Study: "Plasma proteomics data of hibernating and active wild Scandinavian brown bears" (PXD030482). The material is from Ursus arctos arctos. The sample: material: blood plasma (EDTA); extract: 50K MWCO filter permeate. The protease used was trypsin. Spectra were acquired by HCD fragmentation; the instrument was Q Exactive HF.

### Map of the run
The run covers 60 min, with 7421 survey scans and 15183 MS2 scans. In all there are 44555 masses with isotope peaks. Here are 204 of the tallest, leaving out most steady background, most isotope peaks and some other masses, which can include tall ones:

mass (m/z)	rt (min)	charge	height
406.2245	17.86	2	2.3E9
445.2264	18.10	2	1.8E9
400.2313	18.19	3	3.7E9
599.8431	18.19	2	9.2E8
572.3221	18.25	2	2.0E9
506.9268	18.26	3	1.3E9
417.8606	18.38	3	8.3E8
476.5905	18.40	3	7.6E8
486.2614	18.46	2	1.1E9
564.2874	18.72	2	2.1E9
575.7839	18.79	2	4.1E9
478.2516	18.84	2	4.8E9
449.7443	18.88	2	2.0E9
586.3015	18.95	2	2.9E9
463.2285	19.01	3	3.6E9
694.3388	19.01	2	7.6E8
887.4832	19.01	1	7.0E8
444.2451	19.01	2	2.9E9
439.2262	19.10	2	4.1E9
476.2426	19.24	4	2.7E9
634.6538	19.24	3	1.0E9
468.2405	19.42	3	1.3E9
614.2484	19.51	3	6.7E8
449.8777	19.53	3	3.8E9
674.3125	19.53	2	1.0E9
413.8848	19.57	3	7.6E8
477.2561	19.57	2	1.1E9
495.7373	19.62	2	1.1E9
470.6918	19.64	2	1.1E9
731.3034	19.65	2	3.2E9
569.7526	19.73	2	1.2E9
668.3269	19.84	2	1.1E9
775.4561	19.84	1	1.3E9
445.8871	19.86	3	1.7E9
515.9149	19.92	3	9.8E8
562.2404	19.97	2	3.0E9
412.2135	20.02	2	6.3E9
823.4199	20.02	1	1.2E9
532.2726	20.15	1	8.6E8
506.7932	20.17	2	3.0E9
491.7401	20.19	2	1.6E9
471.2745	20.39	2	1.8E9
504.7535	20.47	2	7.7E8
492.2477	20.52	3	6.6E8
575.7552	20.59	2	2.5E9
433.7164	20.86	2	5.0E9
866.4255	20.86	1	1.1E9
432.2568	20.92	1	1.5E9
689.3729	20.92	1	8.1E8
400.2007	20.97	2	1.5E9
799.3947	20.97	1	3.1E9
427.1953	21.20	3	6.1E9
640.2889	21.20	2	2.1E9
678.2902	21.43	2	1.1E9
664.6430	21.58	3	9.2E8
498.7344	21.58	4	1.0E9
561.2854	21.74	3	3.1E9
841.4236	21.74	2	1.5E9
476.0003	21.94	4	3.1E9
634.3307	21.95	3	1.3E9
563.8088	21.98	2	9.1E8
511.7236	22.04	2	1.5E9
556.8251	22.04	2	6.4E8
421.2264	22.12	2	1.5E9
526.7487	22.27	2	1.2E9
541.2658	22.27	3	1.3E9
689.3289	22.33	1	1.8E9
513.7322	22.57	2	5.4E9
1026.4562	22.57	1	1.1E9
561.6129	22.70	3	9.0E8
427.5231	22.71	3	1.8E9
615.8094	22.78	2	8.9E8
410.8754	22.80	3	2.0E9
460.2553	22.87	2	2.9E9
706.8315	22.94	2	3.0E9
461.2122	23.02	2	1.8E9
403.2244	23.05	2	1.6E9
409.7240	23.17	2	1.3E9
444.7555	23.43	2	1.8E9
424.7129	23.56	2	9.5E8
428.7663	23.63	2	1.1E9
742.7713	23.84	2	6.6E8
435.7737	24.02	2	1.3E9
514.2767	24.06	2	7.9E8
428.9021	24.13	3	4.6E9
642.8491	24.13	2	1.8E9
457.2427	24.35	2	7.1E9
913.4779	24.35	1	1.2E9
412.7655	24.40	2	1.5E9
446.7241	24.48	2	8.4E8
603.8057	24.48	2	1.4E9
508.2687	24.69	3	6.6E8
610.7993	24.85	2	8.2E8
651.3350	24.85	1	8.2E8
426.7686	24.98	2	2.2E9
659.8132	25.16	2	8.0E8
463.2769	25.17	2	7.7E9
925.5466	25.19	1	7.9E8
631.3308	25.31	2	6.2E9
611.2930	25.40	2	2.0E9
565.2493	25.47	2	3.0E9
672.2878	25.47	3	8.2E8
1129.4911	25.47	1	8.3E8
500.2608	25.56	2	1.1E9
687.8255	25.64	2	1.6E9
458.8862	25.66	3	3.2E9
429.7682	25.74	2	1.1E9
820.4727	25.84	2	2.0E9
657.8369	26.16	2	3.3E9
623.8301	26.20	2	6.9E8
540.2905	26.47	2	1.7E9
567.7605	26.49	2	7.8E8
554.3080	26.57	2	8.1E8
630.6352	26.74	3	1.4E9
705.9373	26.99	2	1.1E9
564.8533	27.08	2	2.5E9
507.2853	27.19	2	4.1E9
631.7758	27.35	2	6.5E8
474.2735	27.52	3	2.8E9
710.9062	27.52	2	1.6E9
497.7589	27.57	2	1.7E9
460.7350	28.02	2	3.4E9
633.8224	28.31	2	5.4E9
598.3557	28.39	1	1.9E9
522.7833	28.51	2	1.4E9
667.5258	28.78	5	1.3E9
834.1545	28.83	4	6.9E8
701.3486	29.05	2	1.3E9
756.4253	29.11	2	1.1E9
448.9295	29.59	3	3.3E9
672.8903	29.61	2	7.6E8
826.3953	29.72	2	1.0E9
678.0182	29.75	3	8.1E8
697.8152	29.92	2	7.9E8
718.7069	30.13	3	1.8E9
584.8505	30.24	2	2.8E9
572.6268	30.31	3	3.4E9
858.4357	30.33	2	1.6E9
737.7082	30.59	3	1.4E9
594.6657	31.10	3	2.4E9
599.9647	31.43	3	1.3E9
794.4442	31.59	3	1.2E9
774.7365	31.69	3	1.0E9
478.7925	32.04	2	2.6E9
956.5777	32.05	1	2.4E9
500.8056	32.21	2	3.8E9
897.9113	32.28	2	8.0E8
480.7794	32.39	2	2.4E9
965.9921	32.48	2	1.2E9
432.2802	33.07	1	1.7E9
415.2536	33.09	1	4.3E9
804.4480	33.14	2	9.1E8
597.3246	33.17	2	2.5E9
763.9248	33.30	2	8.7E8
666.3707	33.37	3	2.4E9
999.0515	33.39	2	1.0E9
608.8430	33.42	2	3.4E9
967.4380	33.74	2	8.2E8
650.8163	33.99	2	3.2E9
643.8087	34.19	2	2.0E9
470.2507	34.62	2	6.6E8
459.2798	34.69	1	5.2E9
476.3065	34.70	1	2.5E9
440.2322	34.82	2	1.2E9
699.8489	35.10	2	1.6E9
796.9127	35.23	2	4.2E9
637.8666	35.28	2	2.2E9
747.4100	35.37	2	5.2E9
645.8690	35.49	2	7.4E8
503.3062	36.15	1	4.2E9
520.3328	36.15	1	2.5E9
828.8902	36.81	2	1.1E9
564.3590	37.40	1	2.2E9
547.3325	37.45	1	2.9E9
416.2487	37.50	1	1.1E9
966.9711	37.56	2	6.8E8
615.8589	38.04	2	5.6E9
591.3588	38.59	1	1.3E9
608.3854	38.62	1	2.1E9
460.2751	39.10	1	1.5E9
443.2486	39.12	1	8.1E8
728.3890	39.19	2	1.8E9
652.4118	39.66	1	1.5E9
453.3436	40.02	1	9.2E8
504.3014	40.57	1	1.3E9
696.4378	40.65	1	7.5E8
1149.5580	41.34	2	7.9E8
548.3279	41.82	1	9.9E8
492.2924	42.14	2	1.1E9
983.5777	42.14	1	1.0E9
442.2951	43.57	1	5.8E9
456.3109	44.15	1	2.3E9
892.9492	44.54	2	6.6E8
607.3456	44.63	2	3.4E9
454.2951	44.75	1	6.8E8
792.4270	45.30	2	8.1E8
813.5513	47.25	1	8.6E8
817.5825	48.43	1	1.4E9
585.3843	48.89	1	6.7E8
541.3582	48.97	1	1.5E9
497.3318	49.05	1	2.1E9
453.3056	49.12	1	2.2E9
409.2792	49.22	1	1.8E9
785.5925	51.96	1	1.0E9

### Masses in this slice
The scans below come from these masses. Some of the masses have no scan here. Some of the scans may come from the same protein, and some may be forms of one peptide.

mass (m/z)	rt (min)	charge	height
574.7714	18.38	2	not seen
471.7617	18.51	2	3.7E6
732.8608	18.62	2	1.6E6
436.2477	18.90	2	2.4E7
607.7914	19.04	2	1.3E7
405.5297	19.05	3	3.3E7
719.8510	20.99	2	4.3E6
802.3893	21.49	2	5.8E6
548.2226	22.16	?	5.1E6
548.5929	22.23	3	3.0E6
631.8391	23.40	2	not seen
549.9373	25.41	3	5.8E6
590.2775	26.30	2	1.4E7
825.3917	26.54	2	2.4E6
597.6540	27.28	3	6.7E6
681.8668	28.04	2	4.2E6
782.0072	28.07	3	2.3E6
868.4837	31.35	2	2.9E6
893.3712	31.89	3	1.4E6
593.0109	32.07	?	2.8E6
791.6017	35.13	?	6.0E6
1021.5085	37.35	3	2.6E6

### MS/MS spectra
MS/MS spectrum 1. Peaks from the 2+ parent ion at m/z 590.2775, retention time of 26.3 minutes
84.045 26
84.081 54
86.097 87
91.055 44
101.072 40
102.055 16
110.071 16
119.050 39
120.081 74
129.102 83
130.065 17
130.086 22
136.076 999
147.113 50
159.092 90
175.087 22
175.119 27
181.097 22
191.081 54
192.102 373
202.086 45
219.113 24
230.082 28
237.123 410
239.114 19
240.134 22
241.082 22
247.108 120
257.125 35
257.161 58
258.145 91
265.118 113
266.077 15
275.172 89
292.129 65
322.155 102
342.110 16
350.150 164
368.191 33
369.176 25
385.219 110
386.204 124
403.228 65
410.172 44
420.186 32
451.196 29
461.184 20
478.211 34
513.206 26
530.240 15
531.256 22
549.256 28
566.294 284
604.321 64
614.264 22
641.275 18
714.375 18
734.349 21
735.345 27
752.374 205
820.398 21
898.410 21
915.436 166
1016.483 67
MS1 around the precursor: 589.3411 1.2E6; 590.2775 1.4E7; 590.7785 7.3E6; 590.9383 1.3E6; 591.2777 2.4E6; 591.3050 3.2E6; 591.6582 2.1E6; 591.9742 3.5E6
Peak annotations: 147.11 = y1 +K; 275.17 = y2 +Q; 403.23 = y3 +Q; 566.29 = y4 +Y; 752.37 = y5 +W; 915.44 = y6 +Y; 1016.48 = y7 +T; 265.12 = b2 +YT; 614.26 = b4 +YW; 129.10 = y1-H2O; 130.09 = y1-NH3; 257.16 = y2-H2O; 258.15 = y2-NH3; 385.22 = y3-H2O; 386.20 = y3-NH3; 735.35 = y5-NH3; 898.41 = y6-NH3; 247.11 = b2-H2O; 410.17 = b3-H2O; 237.12 = a2; 257.13 = int(QQ); 292.13 = int(YQ); 322.16 = int(YW-CO); 350.15 = int(YW); 420.19 = int(YQQ); 451.20 = int(TYW); 478.21 = int(WYQ); 641.28 = int(YWYQ); 84.05 = immonium Q-NH3; 84.08 = immonium K-NH3; 101.07 = immonium Q; 136.08 = immonium Y; 159.09 = immonium W
ID: YTYWYQQK - secure
Source protein: Ig-like domain-containing protein (A0A452QLV6, Ursus americanus)

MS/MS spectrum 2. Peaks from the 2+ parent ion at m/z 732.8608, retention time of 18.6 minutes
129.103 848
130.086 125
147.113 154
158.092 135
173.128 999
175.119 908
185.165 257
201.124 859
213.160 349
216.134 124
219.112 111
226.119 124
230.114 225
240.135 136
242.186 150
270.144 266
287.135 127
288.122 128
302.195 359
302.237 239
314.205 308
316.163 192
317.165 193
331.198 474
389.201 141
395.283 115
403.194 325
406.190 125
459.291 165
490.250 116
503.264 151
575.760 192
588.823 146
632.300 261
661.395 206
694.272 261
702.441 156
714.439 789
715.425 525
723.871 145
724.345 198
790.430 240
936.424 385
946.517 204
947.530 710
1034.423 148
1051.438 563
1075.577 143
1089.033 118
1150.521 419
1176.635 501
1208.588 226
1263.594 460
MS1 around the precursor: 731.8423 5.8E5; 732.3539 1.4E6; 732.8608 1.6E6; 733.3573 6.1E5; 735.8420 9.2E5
Peak annotations: 175.12 = y1 +R; 406.19 = y3 +C[Carbamidomethyl]A; 694.27 = y5 +C[Carbamidomethyl]Q; 936.42 = y7 +NK; 1051.44 = y8 +D; 1150.52 = y9 +V; 575.76 = y9²⁺; 1263.59 = y10 +L; 632.30 = y10²⁺; 201.12 = b2 +TV; 314.21 = b3 +L; 158.09 = y1-NH3; 1034.42 = y8-NH3; 173.13 = a2
ID: TVLVDNKC[Carbamidomethyl]QC[Carbamidomethyl]AR with an M+1 precursor - secure
Source protein: Joining chain of multimeric IgA and IgM (JCHAIN, A0A452QYQ7, Ursus americanus)

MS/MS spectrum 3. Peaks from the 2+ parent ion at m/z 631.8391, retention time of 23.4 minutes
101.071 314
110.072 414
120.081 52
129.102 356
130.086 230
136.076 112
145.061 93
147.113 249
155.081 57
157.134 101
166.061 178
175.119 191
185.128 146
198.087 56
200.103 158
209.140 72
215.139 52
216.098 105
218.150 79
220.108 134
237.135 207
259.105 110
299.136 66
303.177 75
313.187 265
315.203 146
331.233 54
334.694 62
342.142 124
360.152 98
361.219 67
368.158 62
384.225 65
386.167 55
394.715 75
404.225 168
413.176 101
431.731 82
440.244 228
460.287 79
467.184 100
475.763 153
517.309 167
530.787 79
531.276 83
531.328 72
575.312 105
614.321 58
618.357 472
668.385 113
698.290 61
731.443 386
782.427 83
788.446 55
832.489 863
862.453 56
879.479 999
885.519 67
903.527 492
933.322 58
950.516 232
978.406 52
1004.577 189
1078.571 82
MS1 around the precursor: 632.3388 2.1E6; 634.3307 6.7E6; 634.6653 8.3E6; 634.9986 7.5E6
Peak annotations: no ion series assigned
ID: none found

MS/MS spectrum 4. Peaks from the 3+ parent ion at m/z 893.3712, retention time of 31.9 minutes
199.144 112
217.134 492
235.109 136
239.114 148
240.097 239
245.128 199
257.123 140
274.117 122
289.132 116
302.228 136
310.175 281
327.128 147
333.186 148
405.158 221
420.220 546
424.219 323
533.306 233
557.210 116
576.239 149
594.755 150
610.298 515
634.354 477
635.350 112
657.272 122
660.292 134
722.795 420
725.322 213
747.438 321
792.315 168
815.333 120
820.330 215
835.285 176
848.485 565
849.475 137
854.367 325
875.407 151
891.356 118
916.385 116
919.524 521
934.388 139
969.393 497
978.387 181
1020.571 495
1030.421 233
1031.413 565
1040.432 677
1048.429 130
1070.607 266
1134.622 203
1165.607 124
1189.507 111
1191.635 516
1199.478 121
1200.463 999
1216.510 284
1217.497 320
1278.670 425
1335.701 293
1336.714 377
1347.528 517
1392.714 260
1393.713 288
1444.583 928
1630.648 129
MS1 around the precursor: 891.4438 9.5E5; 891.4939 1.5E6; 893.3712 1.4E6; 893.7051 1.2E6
Peak annotations: 310.18 = y2 +YK; 424.22 = y3 +N; 610.30 = y4 +W; 725.32 = y5 +D; 854.37 = y6 +E; 969.39 = y7 +D; 1040.43 = y8 +A; 1200.46 = y9 +C[Carbamidomethyl]; 1347.53 = y10 +F; 1444.58 = y11 +P; 722.80 = y11²⁺; 1630.65 = y12 +W; 257.12 = b2 +QQ; 1048.43 = b9; 239.11 = b2-H2O; 240.10 = b2-NH3; 327.13 = b3-NH3; 557.21 = b5-H2O; 815.33 = b7-NH3; 916.39 = b8-NH3; 1030.42 = b9-H2O; 1031.41 = b9-NH3; 1216.51 = b10-H2O; 1217.50 = b10-NH3; 217.13 = int(PF-CO); 245.13 = int(PF); 289.13 = int(C[Carbamidomethyl]K); 405.16 = int(PFC[Carbamidomethyl])
ID: QQSAC[Carbamidomethyl]KETDWPFC[Carbamidomethyl]ADEDWNYK - secure
Source protein: Fibrinogen alpha chain (A0A452RFM8, Ursus americanus)

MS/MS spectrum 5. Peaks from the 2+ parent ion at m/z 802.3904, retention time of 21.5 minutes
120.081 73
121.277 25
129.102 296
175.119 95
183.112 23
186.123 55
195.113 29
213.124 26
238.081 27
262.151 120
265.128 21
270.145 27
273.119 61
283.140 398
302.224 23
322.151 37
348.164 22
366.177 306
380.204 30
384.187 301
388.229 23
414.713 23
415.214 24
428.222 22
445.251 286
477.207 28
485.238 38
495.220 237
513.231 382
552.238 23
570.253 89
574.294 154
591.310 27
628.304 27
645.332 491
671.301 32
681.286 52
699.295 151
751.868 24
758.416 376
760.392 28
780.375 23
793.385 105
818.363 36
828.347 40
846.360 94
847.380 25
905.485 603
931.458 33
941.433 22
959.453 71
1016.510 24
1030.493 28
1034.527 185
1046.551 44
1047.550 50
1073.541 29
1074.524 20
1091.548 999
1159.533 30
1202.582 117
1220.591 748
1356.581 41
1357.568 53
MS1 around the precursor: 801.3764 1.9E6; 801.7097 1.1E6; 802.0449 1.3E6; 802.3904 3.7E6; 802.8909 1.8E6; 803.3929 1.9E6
Peak annotations: 175.12 = y1 +R; 388.23 = y4 +GGV; 445.25 = y5 +G; 574.29 = y6 +E; 645.33 = y7 +A; 758.42 = y8 +I; 905.49 = y9 +F; 1034.53 = y10 +E; 1091.55 = y11 +G; 1220.59 = y12 +E; 751.87 = y15²⁺ +D[Dehydrated]GK; 384.19 = b4; 513.23 = b5 +E; 570.25 = b6 +G; 699.30 = b7 +E; 846.36 = b8 +F; 959.45 = b9 +I; 1030.49 = b10 +A; 1159.53 = b11 +E; 428.22 = y5-NH3; 628.30 = y7-NH3; 1016.51 = y10-H2O; 1073.54 = y11-H2O; 1074.52 = y11-NH3; 1202.58 = y12-H2O; 238.08 = b3-H2O; 366.18 = b4-H2O; 495.22 = b5-H2O; 552.24 = b6-H2O; 681.29 = b7-H2O; 828.35 = b8-H2O; 941.43 = b9-H2O; 485.24 = a5; 671.30 = a7; 818.36 = a8; 931.46 = a9; 793.39 = precursor-H2O²⁺; 186.12 = int(GK); 283.14 = int(D[Dehydrated]GK); 120.08 = immonium F
ID: TD[Dehydrated]GKEGEFIAEGGGVR - favoured; else T[Dehydrated]DGKEGEFIAEGGGVR - outside chance
The site of the modification is ambiguous.
Source protein: Fibrinogen alpha chain (A0A452RFM8, Ursus americanus)

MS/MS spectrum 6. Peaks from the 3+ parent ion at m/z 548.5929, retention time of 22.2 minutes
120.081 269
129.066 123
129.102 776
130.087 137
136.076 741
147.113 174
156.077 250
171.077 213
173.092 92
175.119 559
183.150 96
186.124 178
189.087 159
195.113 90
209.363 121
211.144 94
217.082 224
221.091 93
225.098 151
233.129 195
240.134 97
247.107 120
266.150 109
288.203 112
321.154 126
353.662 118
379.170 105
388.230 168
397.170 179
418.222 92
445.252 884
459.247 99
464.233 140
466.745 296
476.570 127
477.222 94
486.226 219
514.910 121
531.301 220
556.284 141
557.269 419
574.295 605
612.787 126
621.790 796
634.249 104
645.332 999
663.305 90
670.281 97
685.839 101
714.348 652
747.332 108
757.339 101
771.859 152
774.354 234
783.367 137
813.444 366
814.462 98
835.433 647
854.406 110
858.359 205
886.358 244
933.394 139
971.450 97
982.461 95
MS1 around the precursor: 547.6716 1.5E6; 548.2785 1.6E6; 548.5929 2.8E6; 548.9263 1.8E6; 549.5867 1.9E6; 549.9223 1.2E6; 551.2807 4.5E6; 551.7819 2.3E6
Peak annotations: 175.12 = y1 +R; 388.23 = y4 +GGV; 445.25 = y5 +G; 574.30 = y6 +E; 645.33 = y7 +A; 557.27 = y11²⁺; 621.79 = y12²⁺ +E; 685.84 = y13²⁺ +K; 714.35 = y14²⁺ +G; 476.57 = y14³⁺; 771.86 = y15²⁺ +D; 514.91 = y15³⁺; 217.08 = b2 +TD; 886.36 = b8; 556.28 = y6-H2O; 612.79 = y12-H2O²⁺; 189.09 = a2; 858.36 = a8; 186.12 = int(GK); 120.08 = immonium F
ID: TDGKEGEFIAEGGGVR, carrying a sodium ion in place of a proton (+21.982 Da) at an undetermined site - probable
Source protein: Fibrinogen alpha chain (A0A452RFM8, Ursus americanus)

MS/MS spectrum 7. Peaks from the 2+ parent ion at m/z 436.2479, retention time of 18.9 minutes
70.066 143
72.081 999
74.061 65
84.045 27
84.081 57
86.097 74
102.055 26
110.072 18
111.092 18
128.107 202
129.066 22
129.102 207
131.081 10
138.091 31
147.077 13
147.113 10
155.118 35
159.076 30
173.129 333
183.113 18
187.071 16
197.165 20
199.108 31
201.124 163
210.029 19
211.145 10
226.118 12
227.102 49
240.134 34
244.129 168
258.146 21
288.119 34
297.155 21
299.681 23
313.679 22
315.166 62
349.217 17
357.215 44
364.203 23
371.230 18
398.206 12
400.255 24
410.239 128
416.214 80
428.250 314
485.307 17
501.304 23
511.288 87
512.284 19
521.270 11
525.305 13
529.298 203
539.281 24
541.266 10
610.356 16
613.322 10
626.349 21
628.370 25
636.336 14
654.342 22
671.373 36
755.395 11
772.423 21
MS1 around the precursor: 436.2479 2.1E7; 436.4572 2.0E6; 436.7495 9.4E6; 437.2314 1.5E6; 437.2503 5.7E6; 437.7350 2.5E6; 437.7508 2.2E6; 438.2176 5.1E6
Peak annotations: 147.11 = y1 +K; 671.37 = y6; 201.12 = b2 +TV; 428.25 = b4 +QV; 525.31 = b5 +P; 654.34 = b6 +E; 129.10 = y1-H2O; 183.11 = b2-H2O; 410.24 = b4-H2O; 636.34 = b6-H2O; 74.06 = a1; 173.13 = a2; 400.26 = a4; 626.35 = a6; 199.11 = int(PE-CO); 227.10 = int(PE); 70.07 = immonium P; 72.08 = immonium V; 84.05 = immonium E-H2O; 84.08 = immonium K-NH3; 102.06 = immonium E
ID: TVQVPEAK - probable
Source protein: ARFGEF family member 3 (ARFGEF3, A0A452RU40, Ursus americanus)

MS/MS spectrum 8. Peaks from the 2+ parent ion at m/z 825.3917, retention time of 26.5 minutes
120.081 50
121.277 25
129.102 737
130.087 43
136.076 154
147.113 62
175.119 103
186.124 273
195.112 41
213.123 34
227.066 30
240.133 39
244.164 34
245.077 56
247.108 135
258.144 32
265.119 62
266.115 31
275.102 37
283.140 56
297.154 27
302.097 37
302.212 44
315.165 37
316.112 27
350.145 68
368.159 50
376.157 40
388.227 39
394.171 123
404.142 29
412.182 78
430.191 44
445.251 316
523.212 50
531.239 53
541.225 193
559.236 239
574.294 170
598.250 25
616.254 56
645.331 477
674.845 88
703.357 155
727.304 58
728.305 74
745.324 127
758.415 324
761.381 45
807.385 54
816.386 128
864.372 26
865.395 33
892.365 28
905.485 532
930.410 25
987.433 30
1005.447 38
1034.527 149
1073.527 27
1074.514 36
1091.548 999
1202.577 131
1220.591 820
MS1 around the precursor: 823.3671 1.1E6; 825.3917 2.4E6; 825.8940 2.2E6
Against scan 6, this peptide measures about 6.01 Da heavier. Shared peaks include that scan's y1, y4, y5, y6 and y7. Moved by the same mass: that scan's b8 to 892.37.
Peak annotations: 175.12 = y1 +R; 388.23 = y4 +GGV; 445.25 = y5 +G; 574.29 = y6 +E; 645.33 = y7 +A; 758.42 = y8 +I; 905.49 = y9 +F; 1034.53 = y10 +E; 1091.55 = y11 +G; 1220.59 = y12 +E; 674.85 = y13²⁺ +K; 703.36 = y14²⁺ +G; 245.08 = b2 +[Formyl]-TD; 302.10 = b3 +G; 430.19 = b4 +K; 559.24 = b5 +E; 616.25 = b6 +G; 892.37 = b8 +EF; 1005.45 = b9 +I; 1073.53 = y11-H2O; 1074.51 = y11-NH3; 1202.58 = y12-H2O; 227.07 = b2-H2O; 412.18 = b4-H2O; 541.23 = b5-H2O; 598.25 = b6-H2O; 987.43 = b9-H2O; 531.24 = a5; 864.37 = a8; 816.39 = precursor-H2O²⁺; 186.12 = int(GK); 240.13 = int(KE-H2O); 258.14 = int(KE); 297.15 = int(GKE-H2O); 315.17 = int(GKE); 316.11 = int(EGE); 120.08 = immonium F
ID: [Formyl]-TDGKEGEFIAEGGGVR - uncertain; else T[Formyl]DGKEGEFIAEGGGVR - outside chance
The site of the modification is ambiguous.
Source protein: Fibrinogen alpha chain (A0A452RFM8, Ursus americanus)

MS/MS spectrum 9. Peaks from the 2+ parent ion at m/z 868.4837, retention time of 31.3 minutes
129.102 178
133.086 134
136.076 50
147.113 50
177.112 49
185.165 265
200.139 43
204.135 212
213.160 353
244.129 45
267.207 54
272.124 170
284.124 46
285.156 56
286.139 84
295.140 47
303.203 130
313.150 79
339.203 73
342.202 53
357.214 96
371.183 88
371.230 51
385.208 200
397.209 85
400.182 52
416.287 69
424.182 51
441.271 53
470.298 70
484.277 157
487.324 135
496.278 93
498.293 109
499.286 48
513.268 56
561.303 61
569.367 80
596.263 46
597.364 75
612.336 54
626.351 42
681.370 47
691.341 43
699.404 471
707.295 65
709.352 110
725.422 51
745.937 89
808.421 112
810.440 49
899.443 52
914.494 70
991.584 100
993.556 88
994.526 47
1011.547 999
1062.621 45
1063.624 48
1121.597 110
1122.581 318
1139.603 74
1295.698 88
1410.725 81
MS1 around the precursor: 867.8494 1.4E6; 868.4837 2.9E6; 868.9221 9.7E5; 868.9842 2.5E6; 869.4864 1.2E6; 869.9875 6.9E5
Peak annotations: 147.11 = y1 +K; 204.14 = y2 +G; 303.20 = y3 +V; 416.29 = y4 +L; 487.32 = y5 +A; 699.40 = y7 +PD; 914.49 = y9 +SQ; 1011.55 = y10 +P; 1139.60 = y11 +Q; 1295.70 = y13 +GV; 1410.73 = y14 +D; 213.16 = b2 +VL; 441.27 = b4 +LD; 498.29 = b5 +G; 597.36 = b6 +V; 725.42 = b7 +Q; 129.10 = y1-H2O; 470.30 = y5-NH3; 810.44 = y8-NH3; 994.53 = y10-NH3; 1121.60 = y11-H2O; 1122.58 = y11-NH3; 561.30 = y11-H2O²⁺; 185.17 = a2; 569.37 = a6; 272.12 = int(DGV); 284.12 = int(PDA); 285.16 = int(GVQ); 286.14 = int(LDG); 295.14 = int(QPS-H2O); 313.15 = int(QPS); 342.20 = int(LLD); 385.21 = int(LDGV); 397.21 = int(PDAL); 400.18 = int(DGVQ); 496.28 = int(PDALV)
ID: VLLDGVQPSQPDALVGK - favoured

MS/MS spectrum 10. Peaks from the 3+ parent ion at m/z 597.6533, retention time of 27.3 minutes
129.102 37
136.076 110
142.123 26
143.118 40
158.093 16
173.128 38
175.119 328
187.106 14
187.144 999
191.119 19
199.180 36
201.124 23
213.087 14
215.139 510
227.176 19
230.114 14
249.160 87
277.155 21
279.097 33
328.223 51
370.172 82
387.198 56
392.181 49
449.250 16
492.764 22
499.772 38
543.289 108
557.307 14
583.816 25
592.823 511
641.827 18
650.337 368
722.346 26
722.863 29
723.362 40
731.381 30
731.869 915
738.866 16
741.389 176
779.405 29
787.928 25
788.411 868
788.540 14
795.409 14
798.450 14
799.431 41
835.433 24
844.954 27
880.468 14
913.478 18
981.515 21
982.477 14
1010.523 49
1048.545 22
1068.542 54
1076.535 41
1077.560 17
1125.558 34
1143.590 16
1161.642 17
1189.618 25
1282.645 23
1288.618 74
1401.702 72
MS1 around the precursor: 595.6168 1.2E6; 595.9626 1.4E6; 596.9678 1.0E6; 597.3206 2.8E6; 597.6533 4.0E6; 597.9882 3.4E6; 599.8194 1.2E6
Peak annotations: 175.12 = y1 +R; 387.20 = y3 +PD; 557.31 = y5 +GI; 741.39 = y7 +PS; 449.25 = y8²⁺ +R; 844.95 = y15²⁺; 201.12 = b2 +TV; 158.09 = y1-NH3; 370.17 = y3-NH3; 880.47 = y8-NH3; 799.43 = b15-H2O²⁺; 173.13 = a2; 136.08 = immonium Y
ID: TVIYSSNKRPSGIPDR with an M+1 precursor - favoured; else TVIYSSN[Deamidated]KRPSGIPDR - outside chance
A deamidated peptide is hard to tell from a heavier isotope of the unmodified one.
Source protein: Ig-like domain-containing protein (A0A452RJH1, Ursus americanus), if the peptide is right

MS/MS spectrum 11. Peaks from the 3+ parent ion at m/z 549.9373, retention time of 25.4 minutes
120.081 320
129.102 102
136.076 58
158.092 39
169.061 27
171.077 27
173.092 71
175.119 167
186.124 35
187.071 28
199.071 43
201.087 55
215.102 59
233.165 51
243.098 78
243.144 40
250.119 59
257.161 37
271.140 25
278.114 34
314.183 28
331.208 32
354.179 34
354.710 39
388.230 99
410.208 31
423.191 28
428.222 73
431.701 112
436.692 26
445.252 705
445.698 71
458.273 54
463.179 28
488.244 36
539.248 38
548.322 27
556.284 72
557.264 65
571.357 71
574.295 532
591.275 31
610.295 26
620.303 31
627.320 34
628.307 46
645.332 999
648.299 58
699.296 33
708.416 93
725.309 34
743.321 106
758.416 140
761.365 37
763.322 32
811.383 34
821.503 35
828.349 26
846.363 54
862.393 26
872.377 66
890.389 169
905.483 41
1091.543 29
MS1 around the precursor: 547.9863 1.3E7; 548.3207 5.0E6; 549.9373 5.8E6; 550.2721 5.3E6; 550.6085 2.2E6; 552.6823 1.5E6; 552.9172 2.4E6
Against scan 6, this peptide measures about 4.03 Da heavier. Shared peaks include scan 6's y1, y4, y5, y6 and y7. Moved by the same mass: scan 6's b8 to 890.39.
Peak annotations: 175.12 = y1 +R; 331.21 = y3 +GV; 388.23 = y4 +G; 445.25 = y5 +G; 574.30 = y6 +E; 645.33 = y7 +A; 758.42 = y8 +I; 905.48 = y9 +F; 1091.54 = y11 +GE; 243.10 = b2 +[Delta:H(2)C(2)]-TD; 743.32 = b7; 890.39 = b8 +F; 445.70 = b8²⁺; 158.09 = y1-NH3; 257.16 = y2-NH3; 314.18 = y3-NH3; 556.28 = y6-H2O; 627.32 = y7-H2O; 628.31 = y7-NH3; 410.21 = b4-H2O; 539.25 = b5-H2O; 725.31 = b7-H2O; 872.38 = b8-H2O; 436.69 = b8-H2O²⁺; 215.10 = a2; 862.39 = a8; 169.06 = int(EG-H2O); 173.09 = int(AE-CO); 186.12 = int(GK); 187.07 = int(EG); 201.09 = int(AE); 271.14 = int(GGGV); 463.18 = int(EGEF); 120.08 = immonium F
ID: [Delta:H(2)C(2)]-TDGKEGEFIAEGGGVR - probable
Source protein: Fibrinogen alpha chain (A0A452RFM8, Ursus americanus)

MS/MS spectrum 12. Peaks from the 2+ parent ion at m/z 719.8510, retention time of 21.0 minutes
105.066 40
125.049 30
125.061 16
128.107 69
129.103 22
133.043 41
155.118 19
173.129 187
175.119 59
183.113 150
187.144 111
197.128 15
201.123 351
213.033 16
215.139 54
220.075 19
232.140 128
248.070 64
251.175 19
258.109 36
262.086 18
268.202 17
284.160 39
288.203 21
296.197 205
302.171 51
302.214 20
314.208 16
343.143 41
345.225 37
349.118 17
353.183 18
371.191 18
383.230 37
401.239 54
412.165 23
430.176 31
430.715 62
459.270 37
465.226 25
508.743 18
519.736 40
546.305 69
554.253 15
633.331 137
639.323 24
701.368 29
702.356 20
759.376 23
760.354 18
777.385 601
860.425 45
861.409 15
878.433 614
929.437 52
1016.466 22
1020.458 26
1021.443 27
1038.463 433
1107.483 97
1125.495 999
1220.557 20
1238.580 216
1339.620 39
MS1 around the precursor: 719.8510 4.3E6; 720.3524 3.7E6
Peak annotations: 175.12 = y1 +R; 232.14 = y2 +G; 345.23 = y3 +I; 459.27 = y4 +N; 546.31 = y5 +S; 633.33 = y6 +S; 777.39 = y8 +GS; 878.43 = y9 +T; 1038.46 = y10 +C[Carbamidomethyl]; 519.74 = y10²⁺; 1125.50 = y11 +S; 1238.58 = y12 +I; 1339.62 = y13 +T; 201.12 = b2 +VT; 314.21 = b3 +I; 401.24 = b4 +S; 702.36 = y7-H2O; 759.38 = y8-H2O; 760.35 = y8-NH3; 860.43 = y9-H2O; 861.41 = y9-NH3; 430.72 = y9-H2O²⁺; 1020.46 = y10-H2O; 1021.44 = y10-NH3; 1107.48 = y11-H2O; 183.11 = b2-H2O; 296.20 = b3-H2O; 383.23 = b4-H2O; 173.13 = a2; 187.14 = int(TI-CO); 197.13 = int(TI-H2O); 215.14 = int(TI); 220.08 = int(SC[Carbamidomethyl]-CO); 248.07 = int(SC[Carbamidomethyl]); 262.09 = int(C[Carbamidomethyl]T); 284.16 = int(TIS-H2O); 302.17 = int(TIS); 349.12 = int(SC[Carbamidomethyl]T); 133.04 = immonium C(cam)
ID: VTISC[Carbamidomethyl]TGSSSNIGR - secure
Source protein: Ig-like domain-containing protein (A0A452RJH1, Ursus americanus)

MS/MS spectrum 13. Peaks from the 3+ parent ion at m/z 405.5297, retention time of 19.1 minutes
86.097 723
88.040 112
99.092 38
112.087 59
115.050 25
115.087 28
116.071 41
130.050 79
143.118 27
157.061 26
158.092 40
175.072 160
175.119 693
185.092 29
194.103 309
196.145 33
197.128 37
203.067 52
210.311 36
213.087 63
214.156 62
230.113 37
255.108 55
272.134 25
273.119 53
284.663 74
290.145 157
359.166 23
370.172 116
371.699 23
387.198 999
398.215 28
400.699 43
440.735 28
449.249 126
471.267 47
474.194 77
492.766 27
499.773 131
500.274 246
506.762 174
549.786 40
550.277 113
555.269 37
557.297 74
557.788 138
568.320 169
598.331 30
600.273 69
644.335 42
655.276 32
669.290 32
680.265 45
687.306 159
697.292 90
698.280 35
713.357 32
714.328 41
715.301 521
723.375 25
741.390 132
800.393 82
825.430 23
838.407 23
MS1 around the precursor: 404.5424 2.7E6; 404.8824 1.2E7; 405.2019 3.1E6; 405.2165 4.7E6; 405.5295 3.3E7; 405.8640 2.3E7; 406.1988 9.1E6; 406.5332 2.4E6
Peak annotations: 175.12 = y1 +R; 290.15 = y2 +D; 387.20 = y3 +P; 194.10 = y3²⁺; 644.34 = y6 +SGI; 741.39 = y7 +P; 449.25 = y8²⁺ +R; 506.76 = y9²⁺ +N[Deamidated]; 550.28 = y10²⁺ +S; 203.07 = b2 +DS; 474.19 = b4 +N[Deamidated]R; 715.30 = b7 +PSG; 158.09 = y1-NH3; 272.13 = y2-H2O; 273.12 = y2-NH3; 370.17 = y3-NH3; 723.38 = y7-H2O; 440.74 = y8-NH3²⁺; 697.29 = b7-H2O; 698.28 = b7-NH3; 88.04 = a1; 175.07 = a2; 687.31 = a7; 185.09 = int(PS); 213.09 = int(PD); 359.17 = int(SN[Deamidated]R); 398.22 = int(RPSG); 86.10 = immonium L/I; 112.09 = immonium R-NH3
ID: DSN[Deamidated]RPSGIPDR - secure
Source protein: Ig-like domain-containing protein (A0A452QLV6, Ursus americanus)

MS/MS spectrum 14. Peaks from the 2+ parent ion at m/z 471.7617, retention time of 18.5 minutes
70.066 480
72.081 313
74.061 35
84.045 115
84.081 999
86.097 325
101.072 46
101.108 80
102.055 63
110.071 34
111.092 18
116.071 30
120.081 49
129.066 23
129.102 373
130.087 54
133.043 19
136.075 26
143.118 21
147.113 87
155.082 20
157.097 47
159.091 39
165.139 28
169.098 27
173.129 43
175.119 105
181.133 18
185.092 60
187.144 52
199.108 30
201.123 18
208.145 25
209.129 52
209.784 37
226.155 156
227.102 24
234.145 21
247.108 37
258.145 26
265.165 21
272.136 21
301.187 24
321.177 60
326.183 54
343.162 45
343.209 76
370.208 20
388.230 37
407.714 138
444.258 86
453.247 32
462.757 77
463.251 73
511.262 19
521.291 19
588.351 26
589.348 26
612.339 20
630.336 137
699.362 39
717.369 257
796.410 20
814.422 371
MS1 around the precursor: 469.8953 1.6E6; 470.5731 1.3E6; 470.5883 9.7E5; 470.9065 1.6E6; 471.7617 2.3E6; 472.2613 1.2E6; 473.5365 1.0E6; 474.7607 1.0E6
Peak annotations: 175.12 = y1 +R; 343.21 = y3 +PA; 444.26 = y4 +T; 630.34 = y5 +W; 717.37 = y6 +S; 814.42 = y7 +P; 407.71 = y7²⁺; 226.16 = b2 +KP; 326.18 = y3-NH3; 699.36 = y6-H2O; 796.41 = y7-H2O; 208.15 = b2-H2O; 209.13 = b2-NH3; 101.11 = a1; 462.76 = precursor-H2O²⁺; 463.25 = precursor-NH3²⁺; 70.07 = immonium P; 74.06 = immonium T; 84.08 = immonium K-NH3; 159.09 = immonium W
ID: KPSWTPAR - secure
Source protein: Ig-like domain-containing protein (A0A452R730, Ursus americanus)

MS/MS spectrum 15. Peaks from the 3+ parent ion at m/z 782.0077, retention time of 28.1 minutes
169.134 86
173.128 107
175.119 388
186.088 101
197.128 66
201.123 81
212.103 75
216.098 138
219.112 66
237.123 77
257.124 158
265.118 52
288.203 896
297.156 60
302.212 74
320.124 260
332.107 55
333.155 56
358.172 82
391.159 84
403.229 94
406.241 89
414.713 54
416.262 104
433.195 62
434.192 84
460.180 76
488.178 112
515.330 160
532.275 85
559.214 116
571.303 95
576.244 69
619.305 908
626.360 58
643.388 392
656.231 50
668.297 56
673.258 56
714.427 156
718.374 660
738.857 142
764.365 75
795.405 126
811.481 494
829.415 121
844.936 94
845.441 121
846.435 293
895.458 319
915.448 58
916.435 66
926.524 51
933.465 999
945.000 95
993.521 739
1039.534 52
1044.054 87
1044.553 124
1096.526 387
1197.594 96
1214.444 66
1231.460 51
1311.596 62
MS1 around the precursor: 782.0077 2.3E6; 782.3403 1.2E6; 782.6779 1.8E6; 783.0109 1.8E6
Peak annotations: 175.12 = y1 +R; 288.20 = y2 +L; 403.23 = y3 +D; 532.28 = y4 +E; 619.31 = y5 +S; 718.37 = y6 +V; 846.44 = y7 +Q; 933.47 = y8 +S; 1096.53 = y9 +Y; 320.12 = b3 +GDF; 391.16 = b4 +A; 576.24 = b6 +NA; 829.42 = y7-NH3; 414.71 = y7-H2O²⁺; 915.45 = y8-H2O; 916.44 = y8-NH3; 488.18 = b5-NH3; 559.21 = b6-NH3; 673.26 = b7-NH3; 1231.46 = b12-NH3; 186.09 = int(AN); 216.10 = int(NT); 219.11 = int(FA); 237.12 = int(TY-CO); 257.12 = int(ANA); 265.12 = int(TY); 332.11 = int(SED); 333.16 = int(FAN)
ID: GDFANANNNDNTYSQVSEDLR - secure
Source protein: Fibrinogen alpha chain (A0A452RFM8, Ursus americanus)

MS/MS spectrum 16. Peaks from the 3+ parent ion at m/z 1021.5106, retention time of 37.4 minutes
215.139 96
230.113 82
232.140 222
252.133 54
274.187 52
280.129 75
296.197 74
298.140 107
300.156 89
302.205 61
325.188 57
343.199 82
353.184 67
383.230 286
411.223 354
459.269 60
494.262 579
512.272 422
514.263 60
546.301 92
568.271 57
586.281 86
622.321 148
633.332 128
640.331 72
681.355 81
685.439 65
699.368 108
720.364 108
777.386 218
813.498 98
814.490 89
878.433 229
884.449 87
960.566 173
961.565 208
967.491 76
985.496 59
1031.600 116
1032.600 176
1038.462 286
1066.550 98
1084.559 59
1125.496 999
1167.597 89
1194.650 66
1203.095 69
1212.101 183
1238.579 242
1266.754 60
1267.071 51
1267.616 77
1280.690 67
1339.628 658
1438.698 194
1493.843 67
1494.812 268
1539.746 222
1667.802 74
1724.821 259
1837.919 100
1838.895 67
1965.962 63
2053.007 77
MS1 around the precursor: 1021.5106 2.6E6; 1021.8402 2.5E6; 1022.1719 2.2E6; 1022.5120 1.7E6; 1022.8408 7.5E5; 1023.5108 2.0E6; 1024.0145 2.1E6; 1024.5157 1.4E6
Compared with scan 12, the neutral mass is about 1623.82 Da heavier. The peaks in common include that scan's y5, y6, y8, y9, y10, y11, y12 and y13.
Peak annotations: 232.14 = y2 +GR; 459.27 = y4 +NI; 546.30 = y5 +S; 633.33 = y6 +S; 720.36 = y7 +S; 777.39 = y8 +G; 878.43 = y9 +T; 1038.46 = y10 +C[Carbamidomethyl]; 1125.50 = y11 +S; 1238.58 = y12 +I; 1339.63 = y13 +T; 1438.70 = y14 +V; 1539.75 = y15 +T; 1667.80 = y16 +Q; 1724.82 = y17 +G; 1837.92 = y18 +L; 1965.96 = y20 +GA; 2053.01 = y21 +S; 1212.10 = y25²⁺; 298.14 = b3 +[Gln->pyro-Glu]-QSV; 411.22 = b4 +L; 512.27 = b5 +T; 640.33 = b6 +Q; 1203.10 = y25-H2O²⁺; 1267.62 = y26-NH3²⁺; 280.13 = b3-H2O; 494.26 = b5-H2O; 622.32 = b6-H2O; 383.23 = a4; 215.14 = int(LT); 230.11 = int(TQ); 325.19 = int(LTQ-H2O); 343.20 = int(LTQ)
ID: [Gln->pyro-Glu]-QSVLTQPSSVSGALGQTVTISC[Carbamidomethyl]TGSSSNIGR - secure
Source protein: Ig-like domain-containing protein (A0A452RJH1, Ursus americanus)

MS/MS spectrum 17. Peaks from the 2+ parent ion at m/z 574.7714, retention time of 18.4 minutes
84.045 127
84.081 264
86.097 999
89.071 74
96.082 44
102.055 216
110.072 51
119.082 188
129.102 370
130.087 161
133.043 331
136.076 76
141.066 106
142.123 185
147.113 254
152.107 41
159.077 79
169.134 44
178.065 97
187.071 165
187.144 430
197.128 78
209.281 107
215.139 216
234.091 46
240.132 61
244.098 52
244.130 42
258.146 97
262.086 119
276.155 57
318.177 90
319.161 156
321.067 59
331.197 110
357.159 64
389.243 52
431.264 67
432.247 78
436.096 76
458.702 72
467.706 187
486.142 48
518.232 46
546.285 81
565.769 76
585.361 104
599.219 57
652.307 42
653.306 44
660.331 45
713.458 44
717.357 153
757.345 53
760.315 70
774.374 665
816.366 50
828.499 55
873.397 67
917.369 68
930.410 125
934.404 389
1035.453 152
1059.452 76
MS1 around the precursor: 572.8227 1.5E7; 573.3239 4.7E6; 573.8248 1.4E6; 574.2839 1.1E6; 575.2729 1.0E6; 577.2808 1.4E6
Peak annotations: 147.11 = y1 +K; 319.16 = y3 +GD; 432.25 = y4 +I; 546.29 = y5 +N; 660.33 = y6 +N; 717.36 = y7 +G; 774.37 = y8 +G; 934.40 = y9 +C[Carbamidomethyl]; 467.71 = y9²⁺; 1035.45 = y10 +T; 518.23 = y10²⁺; 215.14 = b2 +IT; 129.10 = y1-H2O; 130.09 = y1-NH3; 244.13 = y2-H2O; 757.35 = y8-NH3; 458.70 = y9-H2O²⁺; 197.13 = b2-H2O; 357.16 = b3-H2O; 187.14 = a2; 565.77 = precursor-H2O²⁺; 234.09 = int(TC[Carbamidomethyl]-CO); 262.09 = int(TC[Carbamidomethyl]); 84.08 = immonium K-NH3; 86.10 = immonium L/I; 133.04 = immonium C(cam)
ID: ITC[Carbamidomethyl]GGNNIGDK - secure
Source protein: Ig-like domain-containing protein (A0A452QLV6, Ursus americanus)

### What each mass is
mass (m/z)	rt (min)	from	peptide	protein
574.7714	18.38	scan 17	ITC[Carbamidomethyl]GGNNIGDK	Ig-like domain-containing protein (A0A452QLV6)
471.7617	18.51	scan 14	KPSWTPAR	Ig-like domain-containing protein (A0A452R730)
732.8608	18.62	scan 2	TVLVDNKC[Carbamidomethyl]QC[Carbamidomethyl]AR with an M+1 precursor	JCHAIN
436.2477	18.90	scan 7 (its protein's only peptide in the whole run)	TVQVPEAK	ARFGEF3 (rests on one peptide)
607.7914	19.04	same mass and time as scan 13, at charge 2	DSN[Deamidated]RPSGIPDR	Ig-like domain-containing protein (A0A452QLV6)
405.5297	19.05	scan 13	DSN[Deamidated]RPSGIPDR	Ig-like domain-containing protein (A0A452QLV6)
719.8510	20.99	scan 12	VTISC[Carbamidomethyl]TGSSSNIGR	Ig-like domain-containing protein (A0A452RJH1)
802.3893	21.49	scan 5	TD[Dehydrated]GKEGEFIAEGGGVR (site uncertain)	Fibrinogen alpha chain (A0A452RFM8)
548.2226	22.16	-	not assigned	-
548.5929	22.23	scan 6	TDGKEGEFIAEGGGVR + a sodium ion in place of a proton (+21.982 Da) (site open)	Fibrinogen alpha chain (A0A452RFM8)
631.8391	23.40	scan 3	not assigned	-
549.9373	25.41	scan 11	[Delta:H(2)C(2)]-TDGKEGEFIAEGGGVR	Fibrinogen alpha chain (A0A452RFM8)
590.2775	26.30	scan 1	YTYWYQQK	Ig-like domain-containing protein (A0A452QLV6)
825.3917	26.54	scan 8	[Formyl]-TDGKEGEFIAEGGGVR (site uncertain)	Fibrinogen alpha chain (A0A452RFM8)
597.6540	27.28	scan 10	TVIYSSNKRPSGIPDR with an M+1 precursor (uncertain)	Ig-like domain-containing protein (A0A452RJH1), if the peptide is right
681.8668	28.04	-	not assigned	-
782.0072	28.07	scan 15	GDFANANNNDNTYSQVSEDLR	Fibrinogen alpha chain (A0A452RFM8)
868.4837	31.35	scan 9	VLLDGVQPSQPDALVGK (uncertain)	-
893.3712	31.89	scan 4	QQSAC[Carbamidomethyl]KETDWPFC[Carbamidomethyl]ADEDWNYK	Fibrinogen alpha chain (A0A452RFM8)
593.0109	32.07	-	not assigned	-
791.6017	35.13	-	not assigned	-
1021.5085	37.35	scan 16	[Gln->pyro-Glu]-QSVLTQPSSVSGALGQTVTISC[Carbamidomethyl]TGSSSNIGR	Ig-like domain-containing protein (A0A452RJH1)

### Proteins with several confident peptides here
- Scans 1, 13 and 17: 3 peptides of Ig-like domain-containing protein (A0A452QLV6, Ursus americanus). These scans cover residues 22-40 and 52-62 of its 106 residues.
- Scans 4, 5, 6, 8, 11 and 15: 3 peptides of Fibrinogen alpha chain (A0A452RFM8, Ursus americanus). These scans cover residues 20-35, 43-63 and 115-135 of its 1064 residues.
- Scans 12 and 16: 2 peptides of Ig-like domain-containing protein (A0A452RJH1, Ursus americanus). These scans cover residues 1-31 of its 108 residues. Scan 10 may belong here too.